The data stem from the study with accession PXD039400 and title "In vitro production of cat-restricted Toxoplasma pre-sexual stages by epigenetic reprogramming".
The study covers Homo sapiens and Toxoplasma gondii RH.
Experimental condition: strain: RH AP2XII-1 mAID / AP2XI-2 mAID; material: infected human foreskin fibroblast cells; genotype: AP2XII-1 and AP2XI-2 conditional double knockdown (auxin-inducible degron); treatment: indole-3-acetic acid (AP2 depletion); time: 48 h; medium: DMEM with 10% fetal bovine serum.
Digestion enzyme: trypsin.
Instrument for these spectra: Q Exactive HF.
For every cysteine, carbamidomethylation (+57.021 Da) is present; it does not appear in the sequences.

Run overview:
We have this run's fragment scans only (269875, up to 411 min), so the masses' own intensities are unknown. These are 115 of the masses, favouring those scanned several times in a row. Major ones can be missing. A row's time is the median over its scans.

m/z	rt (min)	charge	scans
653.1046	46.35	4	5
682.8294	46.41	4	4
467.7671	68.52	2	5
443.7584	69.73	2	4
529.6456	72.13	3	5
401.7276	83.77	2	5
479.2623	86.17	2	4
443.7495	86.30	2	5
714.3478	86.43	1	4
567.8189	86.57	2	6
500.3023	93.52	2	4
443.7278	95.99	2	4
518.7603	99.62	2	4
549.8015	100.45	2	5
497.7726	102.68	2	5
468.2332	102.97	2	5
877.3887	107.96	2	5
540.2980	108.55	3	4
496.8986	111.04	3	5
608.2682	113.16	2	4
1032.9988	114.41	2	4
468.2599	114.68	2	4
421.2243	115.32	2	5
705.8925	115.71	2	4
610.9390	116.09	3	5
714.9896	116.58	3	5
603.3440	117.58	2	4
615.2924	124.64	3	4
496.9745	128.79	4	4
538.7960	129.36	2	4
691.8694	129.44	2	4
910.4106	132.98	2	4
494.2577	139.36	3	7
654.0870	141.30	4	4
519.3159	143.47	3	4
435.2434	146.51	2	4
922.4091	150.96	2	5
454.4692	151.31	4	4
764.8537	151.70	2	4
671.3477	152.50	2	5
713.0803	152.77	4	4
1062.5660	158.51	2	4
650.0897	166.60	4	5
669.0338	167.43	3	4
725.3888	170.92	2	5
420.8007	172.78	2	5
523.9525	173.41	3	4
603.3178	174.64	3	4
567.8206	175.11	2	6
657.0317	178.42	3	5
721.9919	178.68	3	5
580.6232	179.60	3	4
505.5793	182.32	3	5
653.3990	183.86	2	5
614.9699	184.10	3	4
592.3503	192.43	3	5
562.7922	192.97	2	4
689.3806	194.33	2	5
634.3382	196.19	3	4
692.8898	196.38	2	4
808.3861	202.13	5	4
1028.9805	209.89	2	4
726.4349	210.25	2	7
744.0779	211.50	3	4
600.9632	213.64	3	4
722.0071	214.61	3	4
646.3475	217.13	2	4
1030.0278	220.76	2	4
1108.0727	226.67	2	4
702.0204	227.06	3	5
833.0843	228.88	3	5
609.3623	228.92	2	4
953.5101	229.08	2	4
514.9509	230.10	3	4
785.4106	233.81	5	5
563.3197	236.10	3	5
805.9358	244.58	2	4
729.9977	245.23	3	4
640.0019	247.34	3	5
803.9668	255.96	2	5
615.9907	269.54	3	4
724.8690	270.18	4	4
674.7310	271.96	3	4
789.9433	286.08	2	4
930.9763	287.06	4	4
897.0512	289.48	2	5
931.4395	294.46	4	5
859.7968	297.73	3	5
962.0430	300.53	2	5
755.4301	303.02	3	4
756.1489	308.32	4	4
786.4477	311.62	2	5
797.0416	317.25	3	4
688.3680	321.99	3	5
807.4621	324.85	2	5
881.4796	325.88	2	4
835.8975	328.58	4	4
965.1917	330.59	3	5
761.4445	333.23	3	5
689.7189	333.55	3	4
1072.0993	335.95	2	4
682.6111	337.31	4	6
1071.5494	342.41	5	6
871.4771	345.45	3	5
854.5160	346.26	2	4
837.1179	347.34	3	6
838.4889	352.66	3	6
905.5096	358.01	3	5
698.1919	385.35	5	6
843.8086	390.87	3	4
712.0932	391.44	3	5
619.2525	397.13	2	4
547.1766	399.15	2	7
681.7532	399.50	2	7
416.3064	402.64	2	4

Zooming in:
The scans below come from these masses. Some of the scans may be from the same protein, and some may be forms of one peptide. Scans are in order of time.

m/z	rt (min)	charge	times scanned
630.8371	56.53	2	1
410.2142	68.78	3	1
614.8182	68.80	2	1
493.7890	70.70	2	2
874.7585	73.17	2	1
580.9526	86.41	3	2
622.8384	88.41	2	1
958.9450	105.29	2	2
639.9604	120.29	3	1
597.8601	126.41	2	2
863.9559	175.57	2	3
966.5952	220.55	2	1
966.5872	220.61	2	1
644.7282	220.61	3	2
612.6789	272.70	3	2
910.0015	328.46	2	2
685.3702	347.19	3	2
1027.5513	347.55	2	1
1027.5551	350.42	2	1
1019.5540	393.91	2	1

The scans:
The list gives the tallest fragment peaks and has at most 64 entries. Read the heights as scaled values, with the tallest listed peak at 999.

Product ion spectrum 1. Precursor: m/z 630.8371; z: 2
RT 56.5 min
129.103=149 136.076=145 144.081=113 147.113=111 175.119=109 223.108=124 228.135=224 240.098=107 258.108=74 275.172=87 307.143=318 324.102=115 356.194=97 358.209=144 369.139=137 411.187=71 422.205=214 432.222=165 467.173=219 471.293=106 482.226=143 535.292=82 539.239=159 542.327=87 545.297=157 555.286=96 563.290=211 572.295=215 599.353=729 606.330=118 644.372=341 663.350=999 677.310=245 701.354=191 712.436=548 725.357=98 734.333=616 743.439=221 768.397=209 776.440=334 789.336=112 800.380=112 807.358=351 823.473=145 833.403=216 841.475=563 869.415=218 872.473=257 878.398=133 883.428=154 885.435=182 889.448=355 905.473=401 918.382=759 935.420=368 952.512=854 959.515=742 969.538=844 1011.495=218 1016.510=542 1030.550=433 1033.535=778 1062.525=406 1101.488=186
Marked peaks:
y1+ 147.113
y3+ 275.172
y4+ 422.205
y5+ 535.292
y6+ 606.330
y7+ 663.350
y8+ 776.440
y9+ 905.473
y10+ 1033.535
b2+ 228.135
b3+ 356.194
y1-H2O+ 129.103
y4-CH4SO+ 358.209
y5-CH4SO+ 471.293
y6-CH4SO+ 542.327
y7-CH4SO+ 599.353
y8-CH4SO+ 712.436
y9-CH4SO+ 841.475
y10-CH4SO+ 969.538
y10-NH3+ 1016.510
y11-H2O++ 572.295
Call: VQQELGALM[+15.9949]GAK [secure]

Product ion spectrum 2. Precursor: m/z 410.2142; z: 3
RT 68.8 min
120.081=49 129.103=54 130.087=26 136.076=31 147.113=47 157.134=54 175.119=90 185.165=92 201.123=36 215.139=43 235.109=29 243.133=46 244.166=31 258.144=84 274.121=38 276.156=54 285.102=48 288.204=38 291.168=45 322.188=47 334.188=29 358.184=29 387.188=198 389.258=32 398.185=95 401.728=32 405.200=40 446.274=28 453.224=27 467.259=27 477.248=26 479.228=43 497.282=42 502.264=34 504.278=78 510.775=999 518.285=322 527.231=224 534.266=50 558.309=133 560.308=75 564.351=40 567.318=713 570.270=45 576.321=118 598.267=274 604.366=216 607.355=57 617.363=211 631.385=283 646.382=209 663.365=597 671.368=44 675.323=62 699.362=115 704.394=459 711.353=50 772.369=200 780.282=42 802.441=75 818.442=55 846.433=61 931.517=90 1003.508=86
Marked peaks:
y1+ 147.113
y2+ 276.156
y3+ 405.200
y4+ 518.285
b2+ 285.102
b3+ 398.185
b4+ 527.231
b5+ 598.267
b6+ 711.353
b8++ 477.248
y1-H2O+ 129.103
y1-NH3+ 130.087
y2-H2O+ 258.144
y3-H2O+ 387.188
b3-CH4SO+ 334.188
b5-CH4SO+ 534.266
a5+ 570.270
Call: M[+15.9949]HLEALLEEK [secure]

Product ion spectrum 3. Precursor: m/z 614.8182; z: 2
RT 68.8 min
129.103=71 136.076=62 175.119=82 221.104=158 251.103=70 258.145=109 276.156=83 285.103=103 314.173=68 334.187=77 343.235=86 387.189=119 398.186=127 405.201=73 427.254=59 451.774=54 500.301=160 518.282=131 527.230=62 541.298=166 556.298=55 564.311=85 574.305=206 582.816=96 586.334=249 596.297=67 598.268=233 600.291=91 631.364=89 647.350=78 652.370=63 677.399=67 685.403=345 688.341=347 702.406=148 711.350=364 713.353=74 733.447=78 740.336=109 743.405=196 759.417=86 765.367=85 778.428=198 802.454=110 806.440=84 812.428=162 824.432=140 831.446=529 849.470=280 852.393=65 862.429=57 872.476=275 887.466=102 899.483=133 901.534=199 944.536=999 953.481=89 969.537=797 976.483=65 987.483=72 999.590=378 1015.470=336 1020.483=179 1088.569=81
Same neutral mass as scan 2, at another charge and at about the same time. Shared peaks include that scan's b2+, b3+, b4+, b5+, b6+, y2+, y3+ and y4+.
Marked peaks:
y2+ 276.156
y3+ 405.201
y4+ 518.282
y5+ 631.364
y6+ 702.406
y7+ 831.446
y8+ 944.536
y9++ 541.298
b2+ 285.103
b3+ 398.186
b4+ 527.230
b5+ 598.268
b6+ 711.350
b7+ 824.432
b8+ 953.481
y1-H2O+ 129.103
y2-H2O+ 258.145
y3-H2O+ 387.189
b2-CH4SO+ 221.104
b3-CH4SO+ 334.187
b6-CH4SO+ 647.350
p-CH4SO++ 582.816
LEA internal 314.173
LEAL internal 427.254
Call: M[+15.9949]HLEALLEEK [secure]

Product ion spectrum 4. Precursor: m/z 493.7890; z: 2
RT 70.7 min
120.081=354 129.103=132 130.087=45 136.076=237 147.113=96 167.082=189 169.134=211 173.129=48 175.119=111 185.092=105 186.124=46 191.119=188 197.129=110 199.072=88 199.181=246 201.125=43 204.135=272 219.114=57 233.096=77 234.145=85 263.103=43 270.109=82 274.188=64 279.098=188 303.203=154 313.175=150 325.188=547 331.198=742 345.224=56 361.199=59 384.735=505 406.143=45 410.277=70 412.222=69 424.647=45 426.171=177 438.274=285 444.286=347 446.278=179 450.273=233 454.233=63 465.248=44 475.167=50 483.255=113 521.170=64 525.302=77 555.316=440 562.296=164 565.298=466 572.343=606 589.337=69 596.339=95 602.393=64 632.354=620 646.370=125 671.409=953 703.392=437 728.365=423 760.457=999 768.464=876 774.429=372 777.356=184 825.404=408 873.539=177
Marked peaks:
y1+ 147.113
y2+ 234.145
y3+ 331.198
y4+ 444.286
y5+ 572.343
y6+ 671.409
y7+ 768.464
y7++ 384.735
b2+ 219.114
y1-H2O+ 129.103
y1-NH3+ 130.087
y5-NH3+ 555.316
a2+ 191.119
PVQ internal 325.188
PVQL internal 438.274
immonium F 120.081
Call: FAPVQLPSK [secure]

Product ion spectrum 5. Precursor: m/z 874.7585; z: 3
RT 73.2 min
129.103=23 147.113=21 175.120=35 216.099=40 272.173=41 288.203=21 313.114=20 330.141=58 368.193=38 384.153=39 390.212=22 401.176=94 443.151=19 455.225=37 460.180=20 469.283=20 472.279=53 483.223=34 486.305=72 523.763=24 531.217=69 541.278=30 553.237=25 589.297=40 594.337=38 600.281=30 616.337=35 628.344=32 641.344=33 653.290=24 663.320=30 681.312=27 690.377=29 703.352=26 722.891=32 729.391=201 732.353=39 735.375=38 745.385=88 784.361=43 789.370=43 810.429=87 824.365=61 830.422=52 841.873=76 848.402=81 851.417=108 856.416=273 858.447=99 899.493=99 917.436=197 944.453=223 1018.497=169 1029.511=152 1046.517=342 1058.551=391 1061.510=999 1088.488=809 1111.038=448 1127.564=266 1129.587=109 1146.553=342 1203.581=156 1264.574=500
Marked peaks:
y1+ 147.113
y7+ 616.337
y8+ 745.385
y10+ 917.436
y16++ 851.417
y18++ 944.453
y20++ 1061.510
y21++ 1111.038
y22++ 1146.553
y23++ 1203.581
b2+ 216.099
b3+ 330.141
b4+ 401.176
y1-H2O+ 129.103
b3-NH3+ 313.114
b4-NH3+ 384.153
b5-NH3+ 483.223
Call: TNNAVSFADEEKRELGDEGAAQAAK at M+1 [probable]

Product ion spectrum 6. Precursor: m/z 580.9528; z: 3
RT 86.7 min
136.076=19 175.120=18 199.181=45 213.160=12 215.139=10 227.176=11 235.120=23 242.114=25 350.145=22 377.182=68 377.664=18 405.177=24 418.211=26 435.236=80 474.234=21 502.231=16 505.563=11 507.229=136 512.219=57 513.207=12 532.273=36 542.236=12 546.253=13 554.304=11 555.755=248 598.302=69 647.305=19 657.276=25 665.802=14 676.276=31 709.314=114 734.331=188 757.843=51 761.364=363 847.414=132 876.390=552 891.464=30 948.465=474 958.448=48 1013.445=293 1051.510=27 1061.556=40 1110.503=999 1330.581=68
Marked peaks:
y1+ 175.120
y3+ 435.236
y4+ 598.302
y5+ 761.364
y6+ 876.390
y7+ 1013.445
y7++ 507.229
y8+ 1110.503
y8++ 555.755
y10+ 1330.581
y10++ 665.802
y11++ 709.314
y12++ 757.843
y12+++ 505.563
b2+ 227.176
y3-NH3+ 418.211
a2+ 199.181
PH internal 235.120
PSG internal 242.114
PHD internal 350.145
PSGY internal 405.177
PSGYP internal 502.231
YPHD internal 513.207
PHDYY internal 676.276
immonium Y 136.076
Call: LLPSGYPHDYYPYR [secure]

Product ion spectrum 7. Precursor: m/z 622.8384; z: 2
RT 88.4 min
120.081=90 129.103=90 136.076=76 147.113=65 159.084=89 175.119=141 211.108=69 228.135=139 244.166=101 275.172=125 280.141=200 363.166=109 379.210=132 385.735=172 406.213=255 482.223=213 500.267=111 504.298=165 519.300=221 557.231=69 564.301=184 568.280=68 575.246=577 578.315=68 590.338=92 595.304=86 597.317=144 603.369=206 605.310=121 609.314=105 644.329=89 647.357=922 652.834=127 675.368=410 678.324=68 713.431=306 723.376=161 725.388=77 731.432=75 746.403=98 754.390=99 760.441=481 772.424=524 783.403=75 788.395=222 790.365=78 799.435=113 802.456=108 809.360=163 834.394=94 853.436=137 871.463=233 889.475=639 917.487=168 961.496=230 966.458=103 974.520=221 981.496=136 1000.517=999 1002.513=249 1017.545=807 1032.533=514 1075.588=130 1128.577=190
Relative to scan 1, the neutral mass is about 16.00 Da lighter. Recurring here: that scan's b2+, y1+ and y3+. Moved by the same mass: scan 1's y4+ to 406.213, y5+ to 519.300, y6+ to 590.338, y7+ to 647.357, y8+ to 760.441.
Marked peaks:
y1+ 147.113
y3+ 275.172
y4+ 406.213
y5+ 519.300
y6+ 590.338
y7+ 647.357
y8+ 760.441
y10+ 1017.545
b2+ 228.135
y1-H2O+ 129.103
y10-NH3+ 1000.517
y10-H2O++ 500.267
y11-NH3+ 1128.577
y11-H2O++ 564.301
b2-NH3+ 211.108
Call: VQQELGALMGAK [secure]

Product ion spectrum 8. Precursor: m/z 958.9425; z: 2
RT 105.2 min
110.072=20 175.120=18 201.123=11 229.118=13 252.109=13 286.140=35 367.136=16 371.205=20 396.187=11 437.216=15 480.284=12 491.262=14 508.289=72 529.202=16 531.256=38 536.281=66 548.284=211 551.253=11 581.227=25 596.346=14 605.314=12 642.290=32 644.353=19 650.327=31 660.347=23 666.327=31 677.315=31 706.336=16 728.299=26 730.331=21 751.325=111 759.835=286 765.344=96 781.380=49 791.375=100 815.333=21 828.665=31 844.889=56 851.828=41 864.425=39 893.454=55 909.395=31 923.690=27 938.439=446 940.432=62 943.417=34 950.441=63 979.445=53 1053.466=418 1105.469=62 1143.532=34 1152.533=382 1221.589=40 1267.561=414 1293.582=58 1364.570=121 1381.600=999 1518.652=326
Marked peaks:
y1+ 175.120
y4+ 548.284
y6+ 791.375
y7+ 938.439
y8+ 1053.466
y9+ 1152.533
y10+ 1267.561
y11+ 1381.600
y12+ 1518.652
y12++ 759.835
y14++ 844.889
b2+ 229.118
b3+ 286.140
b5+ 536.281
b6+ 650.327
b8+ 864.425
b9+ 979.445
y4-NH3+ 531.256
y11-NH3+ 1364.570
y12-NH3++ 751.325
a2+ 201.123
a5+ 508.289
HN internal 252.109
HND internal 367.136
EGLH internal 437.216
immonium H 110.072
Call: VEGLHNDVDFNEPFER [secure]

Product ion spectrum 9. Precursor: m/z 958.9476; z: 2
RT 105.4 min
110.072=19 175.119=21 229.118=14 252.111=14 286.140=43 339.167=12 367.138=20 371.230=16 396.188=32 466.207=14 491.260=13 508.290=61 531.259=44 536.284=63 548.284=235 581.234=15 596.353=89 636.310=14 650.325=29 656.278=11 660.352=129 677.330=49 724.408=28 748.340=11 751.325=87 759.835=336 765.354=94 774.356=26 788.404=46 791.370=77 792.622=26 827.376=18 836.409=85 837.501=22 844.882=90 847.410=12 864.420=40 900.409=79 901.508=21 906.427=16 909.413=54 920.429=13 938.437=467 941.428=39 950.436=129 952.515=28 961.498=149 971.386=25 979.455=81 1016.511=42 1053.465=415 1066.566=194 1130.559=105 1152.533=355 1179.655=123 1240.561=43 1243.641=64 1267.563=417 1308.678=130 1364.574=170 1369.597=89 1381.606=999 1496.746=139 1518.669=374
Same precursor as scan 8 and at about the same time. Recurring here: that scan's y7+, y8+, y9+, y10+, y11+, y12+, y12++ and y14++.
Marked peaks:
y1+ 175.119
y4+ 548.284
y5+ 677.330
y6+ 791.370
y7+ 938.437
y8+ 1053.465
y9+ 1152.533
y10+ 1267.563
y11+ 1381.606
y12+ 1518.669
y12++ 759.835
y14++ 844.882
y15++ 909.413
b2+ 229.118
b3+ 286.140
b5+ 536.284
b6+ 650.325
b7+ 765.354
b8+ 864.420
b9+ 979.455
b11+ 1240.561
b12+ 1369.597
y4-NH3+ 531.259
y7-H2O+ 920.429
y11-NH3+ 1364.574
y12-NH3++ 751.325
y15-H2O++ 900.409
a5+ 508.290
p-NH3++ 950.436
HN internal 252.111
HND internal 367.138
HNDV internal 466.207
immonium H 110.072
Call: VEGLHNDVDFNEPFER [secure]
Likely also present: EVQGMEINDLQPM[+15.9949]QIR, charge 2, m/z 958.96; its peaks: y5+ 660.352, y6+ 788.404, y9+ 1130.559, y10+ 1243.641

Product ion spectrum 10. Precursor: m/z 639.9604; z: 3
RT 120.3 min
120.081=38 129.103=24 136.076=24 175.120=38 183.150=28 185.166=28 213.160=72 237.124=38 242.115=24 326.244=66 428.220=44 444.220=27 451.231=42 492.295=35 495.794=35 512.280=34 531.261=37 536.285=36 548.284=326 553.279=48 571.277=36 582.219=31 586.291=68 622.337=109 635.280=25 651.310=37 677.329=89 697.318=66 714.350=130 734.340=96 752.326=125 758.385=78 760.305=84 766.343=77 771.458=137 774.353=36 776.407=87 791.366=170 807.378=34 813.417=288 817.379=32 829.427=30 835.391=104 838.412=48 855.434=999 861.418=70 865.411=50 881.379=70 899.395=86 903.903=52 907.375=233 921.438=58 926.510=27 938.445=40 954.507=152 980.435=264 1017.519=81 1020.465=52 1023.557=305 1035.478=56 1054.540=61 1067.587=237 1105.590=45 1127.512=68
Against scan 9, this peptide measures about 0.98 Da heavier. Shared peaks include scan 9's b5+, y1+, y4+, y5+, y6+ and y7+. Moved by the same mass: that scan's b6+ to 651.310, b7+ to 766.343, b8+ to 865.411, b9+ to 980.435.
Marked peaks:
y1+ 175.120
y3+ 451.231
y4+ 548.284
y5+ 677.329
y6+ 791.366
y7+ 938.445
b5+ 536.285
b6+ 651.310
b7+ 766.343
b8+ 865.411
b9+ 980.435
b10+ 1127.512
y4-NH3+ 531.261
y6-NH3+ 774.353
immonium F 120.081
Call: VEGLHN[+0.9840]DVDFNEPFER [secure]

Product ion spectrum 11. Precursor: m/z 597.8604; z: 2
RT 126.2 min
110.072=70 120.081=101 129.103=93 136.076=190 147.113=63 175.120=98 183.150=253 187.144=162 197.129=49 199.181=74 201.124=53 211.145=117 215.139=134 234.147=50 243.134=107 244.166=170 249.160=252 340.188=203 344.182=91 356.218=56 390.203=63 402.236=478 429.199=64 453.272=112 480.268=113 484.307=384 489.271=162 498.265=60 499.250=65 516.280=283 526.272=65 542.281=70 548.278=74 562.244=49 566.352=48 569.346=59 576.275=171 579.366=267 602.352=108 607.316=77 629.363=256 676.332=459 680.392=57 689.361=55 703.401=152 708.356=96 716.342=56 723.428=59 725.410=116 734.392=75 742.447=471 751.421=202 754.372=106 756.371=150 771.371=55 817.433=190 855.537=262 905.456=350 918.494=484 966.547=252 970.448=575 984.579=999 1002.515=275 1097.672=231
Marked peaks:
y1+ 147.113
y2+ 234.147
y4+ 402.236
y5+ 516.280
y6+ 629.363
y7+ 742.447
y8+ 855.537
y9+ 984.579
b2+ 211.145
b3+ 340.188
b4+ 453.272
b5+ 566.352
y1-H2O+ 129.103
y5-H2O+ 498.265
y5-NH3+ 499.250
a2+ 183.150
IEI internal 356.218
Call: PIEILLNPASK [secure]

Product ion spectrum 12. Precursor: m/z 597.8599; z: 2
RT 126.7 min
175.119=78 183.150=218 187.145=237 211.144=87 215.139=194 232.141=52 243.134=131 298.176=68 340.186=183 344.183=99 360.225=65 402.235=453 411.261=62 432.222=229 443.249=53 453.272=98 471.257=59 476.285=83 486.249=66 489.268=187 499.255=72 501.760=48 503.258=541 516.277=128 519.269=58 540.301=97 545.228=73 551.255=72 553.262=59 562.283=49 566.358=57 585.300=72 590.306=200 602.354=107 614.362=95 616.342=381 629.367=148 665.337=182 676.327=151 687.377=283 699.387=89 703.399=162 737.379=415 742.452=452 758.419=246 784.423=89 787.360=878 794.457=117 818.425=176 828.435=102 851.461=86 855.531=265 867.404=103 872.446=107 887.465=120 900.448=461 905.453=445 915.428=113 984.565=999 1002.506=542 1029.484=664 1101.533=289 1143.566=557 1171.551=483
Same precursor as scan 11. The peaks in common include scan 11's b4+, b5+, y4+, y5+, y6+, y7+, y8+ and y9+.
Marked peaks:
y4+ 402.235
y5+ 516.277
y6+ 629.367
y7+ 742.452
y8+ 855.531
y9+ 984.565
b2+ 211.144
b3+ 340.186
b4+ 453.272
b5+ 566.358
y5-NH3+ 499.255
a2+ 183.150
Call: PIEILLNPASK [secure]

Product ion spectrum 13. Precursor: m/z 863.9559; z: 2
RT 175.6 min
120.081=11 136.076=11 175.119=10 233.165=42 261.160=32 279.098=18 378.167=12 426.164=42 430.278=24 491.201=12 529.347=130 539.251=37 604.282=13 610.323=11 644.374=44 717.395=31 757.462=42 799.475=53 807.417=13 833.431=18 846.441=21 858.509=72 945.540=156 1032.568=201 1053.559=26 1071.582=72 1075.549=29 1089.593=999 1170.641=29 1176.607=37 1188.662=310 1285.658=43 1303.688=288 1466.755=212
Marked peaks:
y1+ 175.119
y4+ 430.278
y5+ 529.347
y6+ 644.374
y7+ 757.462
y8+ 858.509
y9+ 945.540
y10+ 1032.568
y11+ 1089.593
y12+ 1188.662
y13+ 1303.688
y14+ 1466.755
y15++ 807.417
b2+ 261.160
b4+ 539.251
y11-H2O+ 1071.582
y12-H2O+ 1170.641
a2+ 233.165
YD internal 279.098
YDV internal 378.167
FYD internal 426.164
immonium F 120.081
immonium Y 136.076
Call: LFYDVGSSTIDVGVVR [secure]

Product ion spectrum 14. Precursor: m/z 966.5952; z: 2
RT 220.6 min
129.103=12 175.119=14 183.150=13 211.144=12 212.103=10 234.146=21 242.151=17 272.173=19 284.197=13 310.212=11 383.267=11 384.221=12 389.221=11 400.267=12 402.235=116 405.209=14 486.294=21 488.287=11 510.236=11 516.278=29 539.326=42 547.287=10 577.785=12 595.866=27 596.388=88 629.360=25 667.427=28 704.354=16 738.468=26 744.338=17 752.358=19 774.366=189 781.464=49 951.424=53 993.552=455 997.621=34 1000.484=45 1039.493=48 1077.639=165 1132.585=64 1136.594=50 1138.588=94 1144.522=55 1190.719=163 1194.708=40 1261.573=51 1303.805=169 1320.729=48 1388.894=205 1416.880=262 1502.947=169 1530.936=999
Compared with scan 11, this peptide measures about 737.47 Da heavier. Shared peaks include scan 11's y2+, y4+, y5+ and y6+. Shifted by that mass: that scan's b3+ to 1077.639 (b11+ here), b4+ to 1190.719 (b12+ here), b5+ to 1303.805 (b13+ here).
Marked peaks:
y2+ 234.146
y4+ 402.235
y5+ 516.278
y6+ 629.360
y11+ 1194.708
b3+ 284.197
b4+ 383.267
b8+ 738.468
b11+ 1077.639
b11++ 539.326
b12+ 1190.719
b12++ 595.866
b13+ 1303.805
b14+ 1416.880
b15+ 1530.936
y1-H2O+ 129.103
y4-H2O+ 384.221
a14+ 1388.894
a15+ 1502.947
PI-CO internal 183.150
PI internal 211.144
NP internal 212.103
VAA internal 242.151
Call: VALVAAGRPIEILLNPASK [probable]

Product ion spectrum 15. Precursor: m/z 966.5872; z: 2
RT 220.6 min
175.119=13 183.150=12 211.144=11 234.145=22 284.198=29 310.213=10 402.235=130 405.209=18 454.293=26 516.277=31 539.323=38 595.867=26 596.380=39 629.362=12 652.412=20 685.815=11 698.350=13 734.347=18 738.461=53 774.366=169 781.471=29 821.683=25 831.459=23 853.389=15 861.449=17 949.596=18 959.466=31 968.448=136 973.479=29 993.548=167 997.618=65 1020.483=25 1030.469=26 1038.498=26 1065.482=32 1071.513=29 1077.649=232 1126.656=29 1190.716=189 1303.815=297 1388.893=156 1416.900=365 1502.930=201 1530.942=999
The same precursor as scan 14 and at about the same time. Shared peaks include scan 14's b12++, b13+, b14+, b15+, y2+, y4+, y5+ and y6+.
Marked peaks:
y2+ 234.145
y4+ 402.235
y5+ 516.277
y6+ 629.362
b3+ 284.198
b8+ 738.461
b11+ 1077.649
b11++ 539.323
b12+ 1190.716
b12++ 595.867
b13+ 1303.815
b13++ 652.412
b14+ 1416.900
b15+ 1530.942
a14+ 1388.893
PI-CO internal 183.150
PI internal 211.144
Call: VALVAAGRPIEILLNPASK [probable]

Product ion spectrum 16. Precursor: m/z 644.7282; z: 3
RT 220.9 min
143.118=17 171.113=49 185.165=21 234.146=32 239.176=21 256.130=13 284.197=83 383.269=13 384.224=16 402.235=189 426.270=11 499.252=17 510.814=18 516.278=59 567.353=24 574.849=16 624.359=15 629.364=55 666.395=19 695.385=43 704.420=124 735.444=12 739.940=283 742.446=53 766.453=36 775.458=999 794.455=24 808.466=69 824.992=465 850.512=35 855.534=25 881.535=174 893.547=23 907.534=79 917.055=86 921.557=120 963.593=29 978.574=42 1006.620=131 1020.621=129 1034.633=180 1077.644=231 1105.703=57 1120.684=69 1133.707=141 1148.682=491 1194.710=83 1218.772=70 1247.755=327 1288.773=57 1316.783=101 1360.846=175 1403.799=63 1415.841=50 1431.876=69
The same neutral mass as scan 15, in a different charge state and at about the same time. Shared peaks include that scan's b3+, b11+, y2+, y4+, y5+ and y6+.
Marked peaks:
y2+ 234.146
y4+ 402.235
y5+ 516.278
y6+ 629.364
y7+ 742.446
y8+ 855.534
y11+ 1194.710
y13++ 704.420
y14++ 739.940
y15++ 775.458
y16++ 824.992
y17++ 881.535
y18++ 917.055
b2+ 171.113
b3+ 284.197
b4+ 383.269
b11+ 1077.644
y4-H2O+ 384.224
y5-NH3+ 499.252
y15-H2O++ 766.453
a2+ 143.118
PAS internal 256.130
Call: VALVAAGRPIEILLNPASK [secure]

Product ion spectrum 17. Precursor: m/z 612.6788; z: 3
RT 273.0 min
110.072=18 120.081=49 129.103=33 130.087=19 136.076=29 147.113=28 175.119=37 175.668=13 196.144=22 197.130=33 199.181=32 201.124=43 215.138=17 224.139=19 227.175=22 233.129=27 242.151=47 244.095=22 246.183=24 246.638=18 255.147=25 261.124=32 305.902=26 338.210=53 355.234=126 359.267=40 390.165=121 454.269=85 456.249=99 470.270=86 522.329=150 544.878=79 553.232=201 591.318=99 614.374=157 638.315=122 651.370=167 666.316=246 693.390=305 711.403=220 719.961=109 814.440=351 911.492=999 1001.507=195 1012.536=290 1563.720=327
Marked peaks:
y1+ 147.113
y2+ 246.183
y3+ 359.267
y4+ 522.329
y5+ 651.370
y6+ 814.440
y7+ 911.492
y7++ 456.249
y8+ 1012.536
b2+ 242.151
b3+ 355.234
b6+ 711.403
y1-H2O+ 129.103
y1-NH3+ 130.087
b2-H2O+ 224.139
b3-NH3+ 338.210
b6-H2O+ 693.390
IT-H2O internal 197.130
LL-CO internal 199.181
IT internal 215.138
LL internal 227.175
PY-CO internal 233.129
QD internal 244.095
PY internal 261.124
PYE internal 390.165
PYEY internal 553.232
PYEYL internal 666.316
immonium Y 136.076
Call: QLLLQDITPYEYLVK [secure]

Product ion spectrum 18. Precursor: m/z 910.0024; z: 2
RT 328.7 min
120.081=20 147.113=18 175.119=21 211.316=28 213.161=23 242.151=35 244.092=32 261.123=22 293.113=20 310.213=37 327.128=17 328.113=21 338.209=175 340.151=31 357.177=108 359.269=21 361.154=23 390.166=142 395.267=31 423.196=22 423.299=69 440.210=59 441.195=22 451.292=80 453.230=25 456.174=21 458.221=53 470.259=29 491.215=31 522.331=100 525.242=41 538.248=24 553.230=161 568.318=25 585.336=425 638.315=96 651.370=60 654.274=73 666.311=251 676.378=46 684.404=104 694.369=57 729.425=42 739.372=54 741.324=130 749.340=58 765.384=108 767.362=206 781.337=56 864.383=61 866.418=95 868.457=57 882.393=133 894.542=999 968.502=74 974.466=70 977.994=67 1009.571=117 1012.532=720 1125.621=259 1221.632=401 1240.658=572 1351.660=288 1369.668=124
Against scan 17, this peptide measures about 17.02 Da lighter. The peaks in common include scan 17's y1+, y3+, y4+, y5+ and y8+. Moved by the same mass: that scan's b3+ to 338.209, b6+ to 694.369.
Marked peaks:
y1+ 147.113
y3+ 359.269
y4+ 522.331
y5+ 651.370
y8+ 1012.532
y9+ 1125.621
y10+ 1240.658
b3+ 338.209
b4+ 451.292
b6+ 694.369
y11-NH3+ 1351.660
b6-H2O+ 676.378
a3+ 310.213
a4+ 423.299
LQD internal 357.177
PYE internal 390.166
YEY internal 456.174
LLQD internal 470.259
TPYE internal 491.215
PYEY internal 553.230
PYEYL internal 666.311
PYEYLV internal 765.384
Call: [-17.0265]-QLLLQDITPYEYLVK [secure]

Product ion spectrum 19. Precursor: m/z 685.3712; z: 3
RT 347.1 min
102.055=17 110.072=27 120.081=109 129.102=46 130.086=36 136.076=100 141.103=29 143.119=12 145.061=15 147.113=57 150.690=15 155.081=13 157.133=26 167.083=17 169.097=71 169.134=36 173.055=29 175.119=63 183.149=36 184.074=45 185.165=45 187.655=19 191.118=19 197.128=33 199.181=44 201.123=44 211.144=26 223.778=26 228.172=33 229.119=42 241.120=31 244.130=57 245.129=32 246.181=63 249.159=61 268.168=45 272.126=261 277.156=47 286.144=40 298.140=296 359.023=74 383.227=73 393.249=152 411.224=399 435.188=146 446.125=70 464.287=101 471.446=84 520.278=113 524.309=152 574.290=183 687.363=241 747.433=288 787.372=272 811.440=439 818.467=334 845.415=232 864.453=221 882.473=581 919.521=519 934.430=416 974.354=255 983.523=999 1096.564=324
Marked peaks:
y1+ 147.113
y2+ 246.181
y3+ 393.249
y3++ 197.128
y4+ 464.287
y7+ 811.440
y8+ 882.473
y9+ 983.523
b2+ 173.055
b3+ 272.126
b4+ 435.188
y1-H2O+ 129.102
y1-NH3+ 130.086
y2-H2O+ 228.172
y9-CH4SO+ 919.521
a2+ 145.061
a3+ 244.130
PA-CO internal 141.103
PA internal 169.097
LP-CO internal 183.149
LP internal 211.144
YL-CO internal 249.159
YL internal 277.156
PAE internal 298.140
LPAE internal 411.224
PAELL internal 524.309
immonium E 102.055
immonium F 120.081
immonium Y 136.076
Call: DGVYLPAELLTASM[+15.9949]LAFVK [secure]

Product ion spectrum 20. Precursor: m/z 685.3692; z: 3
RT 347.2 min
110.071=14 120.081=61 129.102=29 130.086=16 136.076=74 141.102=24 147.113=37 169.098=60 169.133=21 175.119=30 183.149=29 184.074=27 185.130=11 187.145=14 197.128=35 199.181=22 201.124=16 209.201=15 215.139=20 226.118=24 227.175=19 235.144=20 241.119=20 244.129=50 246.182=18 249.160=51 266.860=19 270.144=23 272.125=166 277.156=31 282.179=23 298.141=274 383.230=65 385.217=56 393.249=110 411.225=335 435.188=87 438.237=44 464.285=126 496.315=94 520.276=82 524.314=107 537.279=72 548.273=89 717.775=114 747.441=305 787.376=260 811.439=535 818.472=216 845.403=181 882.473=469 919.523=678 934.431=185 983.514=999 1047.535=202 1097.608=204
The same precursor as scan 19 and at about the same time. The peaks in common include scan 19's y1+, y2+, y3+, y3++, y4+, y7+, y8+ and y9+.
Marked peaks:
y1+ 147.113
y2+ 246.182
y3+ 393.249
y3++ 197.128
y4+ 464.285
y7+ 811.439
y8+ 882.473
y9+ 983.514
b3+ 272.125
b4+ 435.188
b5+ 548.273
b8+ 845.403
y1-H2O+ 129.102
y1-NH3+ 130.086
y7-CH4SO+ 747.441
y8-CH4SO+ 818.472
y9-CH4SO+ 919.523
a3+ 244.129
a5+ 520.276
PA-CO internal 141.102
PA internal 169.098
LA internal 185.130
LT-CO internal 187.145
LL-CO internal 199.181
LT internal 215.139
LL internal 227.175
YL-CO internal 249.160
YL internal 277.156
LPA internal 282.179
PAE internal 298.141
LPAE internal 411.225
immonium F 120.081
immonium Y 136.076
Call: DGVYLPAELLTASM[+15.9949]LAFVK [secure]

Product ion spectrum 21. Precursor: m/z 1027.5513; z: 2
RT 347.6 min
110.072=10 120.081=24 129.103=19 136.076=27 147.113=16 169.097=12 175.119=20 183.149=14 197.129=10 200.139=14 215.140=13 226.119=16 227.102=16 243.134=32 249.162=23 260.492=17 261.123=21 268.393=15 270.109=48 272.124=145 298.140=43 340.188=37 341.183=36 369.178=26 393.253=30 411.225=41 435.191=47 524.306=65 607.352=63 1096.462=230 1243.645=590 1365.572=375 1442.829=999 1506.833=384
Same neutral mass as scan 20, in a different charge state and at about the same time. Shared peaks include scan 20's b3+, b4+, y1+ and y3+.
Marked peaks:
y1+ 147.113
y3+ 393.253
y14+ 1506.833
b3+ 272.124
b4+ 435.191
b12+ 1243.645
y1-H2O+ 129.103
y14-CH4SO+ 1442.829
PAE internal 298.140
LPAE internal 411.225
immonium F 120.081
immonium Y 136.076
Call: DGVYLPAELLTASM[+15.9949]LAFVK [probable]

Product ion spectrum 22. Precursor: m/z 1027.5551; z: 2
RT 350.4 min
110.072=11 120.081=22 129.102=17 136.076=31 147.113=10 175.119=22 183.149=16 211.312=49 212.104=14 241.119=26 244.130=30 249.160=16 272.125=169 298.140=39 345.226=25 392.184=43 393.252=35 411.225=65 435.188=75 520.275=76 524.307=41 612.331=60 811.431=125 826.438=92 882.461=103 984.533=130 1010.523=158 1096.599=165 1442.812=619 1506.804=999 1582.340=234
The same neutral mass as scan 19, in a different charge state, but 3 min later. Shared peaks include that scan's b3+, b4+, y1+, y3+, y7+ and y8+.
Marked peaks:
y1+ 147.113
y3+ 393.252
y7+ 811.431
y8+ 882.461
y10+ 1096.599
y14+ 1506.804
b3+ 272.125
b4+ 435.188
y1-H2O+ 129.102
y14-CH4SO+ 1442.812
a3+ 244.130
PAE internal 298.140
LPAE internal 411.225
PAELL internal 524.307
immonium F 120.081
immonium Y 136.076
Call: DGVYLPAELLTASM[+15.9949]LAFVK [probable]

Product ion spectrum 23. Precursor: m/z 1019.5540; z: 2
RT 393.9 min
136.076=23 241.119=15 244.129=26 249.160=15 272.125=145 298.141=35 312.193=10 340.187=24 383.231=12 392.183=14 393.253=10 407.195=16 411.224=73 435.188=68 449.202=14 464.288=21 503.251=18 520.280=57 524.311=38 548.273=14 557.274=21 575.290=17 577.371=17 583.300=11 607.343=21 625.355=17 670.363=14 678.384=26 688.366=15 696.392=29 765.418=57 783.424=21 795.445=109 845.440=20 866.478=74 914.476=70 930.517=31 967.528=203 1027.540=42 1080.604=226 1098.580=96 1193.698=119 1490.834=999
Against scan 20, this peptide measures about 15.99 Da lighter. Shared peaks include that scan's b3+, b4+, b5+, y3+ and y4+. Moved by the same mass: scan 20's y7+ to 795.445, y8+ to 866.478, y9+ to 967.528.
Marked peaks:
y3+ 393.253
y4+ 464.288
y5+ 577.371
y7+ 795.445
y8+ 866.478
y9+ 967.528
y10+ 1080.604
y11+ 1193.698
y14+ 1490.834
b3+ 272.125
b4+ 435.188
b5+ 548.273
a3+ 244.129
a4+ 407.195
a5+ 520.280
PAE internal 298.141
LPAE internal 411.224
PAELL internal 524.311
PAELLT internal 625.355
immonium Y 136.076
Call: DGVYLPAELLTASMLAFVK [secure]

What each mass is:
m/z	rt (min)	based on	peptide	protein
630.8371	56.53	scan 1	VQQELGALM[+15.9949]GAK	DnaK family protein (V4ZFG5)
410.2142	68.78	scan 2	M[+15.9949]HLEALLEEK	DnaK family protein (V4ZFG5)
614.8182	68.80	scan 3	M[+15.9949]HLEALLEEK	DnaK family protein (V4ZFG5)
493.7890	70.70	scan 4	FAPVQLPSK	DnaK family protein (V4ZFG5)
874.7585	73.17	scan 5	TNNAVSFADEEKRELGDEGAAQAAK at M+1	DnaK family protein (V4ZFG5)
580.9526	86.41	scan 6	LLPSGYPHDYYPYR	DnaK family protein (V4ZFG5)
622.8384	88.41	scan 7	VQQELGALMGAK	DnaK family protein (V4ZFG5)
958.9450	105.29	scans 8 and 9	VEGLHNDVDFNEPFER	DnaK family protein (V4ZFG5)
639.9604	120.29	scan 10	VEGLHN[+0.9840]DVDFNEPFER	DnaK family protein (V4ZFG5)
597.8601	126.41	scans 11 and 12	PIEILLNPASK	DnaK family protein (V4ZFG5)
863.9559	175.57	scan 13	LFYDVGSSTIDVGVVR	DnaK family protein (V4ZFG5)
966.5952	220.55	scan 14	VALVAAGRPIEILLNPASK	DnaK family protein (V4ZFG5)
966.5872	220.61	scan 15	VALVAAGRPIEILLNPASK	DnaK family protein (V4ZFG5)
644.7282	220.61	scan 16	VALVAAGRPIEILLNPASK	DnaK family protein (V4ZFG5)
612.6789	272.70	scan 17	QLLLQDITPYEYLVK	DnaK family protein (V4ZFG5)
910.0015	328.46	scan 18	[-17.0265]-QLLLQDITPYEYLVK	DnaK family protein (V4ZFG5)
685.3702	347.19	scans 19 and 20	DGVYLPAELLTASM[+15.9949]LAFVK	DnaK family protein (V4ZFG5)
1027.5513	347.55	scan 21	DGVYLPAELLTASM[+15.9949]LAFVK	DnaK family protein (V4ZFG5)
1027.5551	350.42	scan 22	DGVYLPAELLTASM[+15.9949]LAFVK	DnaK family protein (V4ZFG5)
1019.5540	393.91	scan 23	DGVYLPAELLTASMLAFVK	DnaK family protein (V4ZFG5)

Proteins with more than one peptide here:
- Scans 1, 2, 3, 4, 5, 6, 7, 8, 9, 10, 11, 12, 13, 14, 15, 16, 17, 18, 19, 20, 21, 22 and 23: 11 peptides of DnaK family protein (BN1205_067845, V4ZFG5, Toxoplasma gondii). These scans cover residues 71-89, 92-116, 158-171, 187-205, 276-300, 375-400, 439-450 and 481-495 of its 955 residues.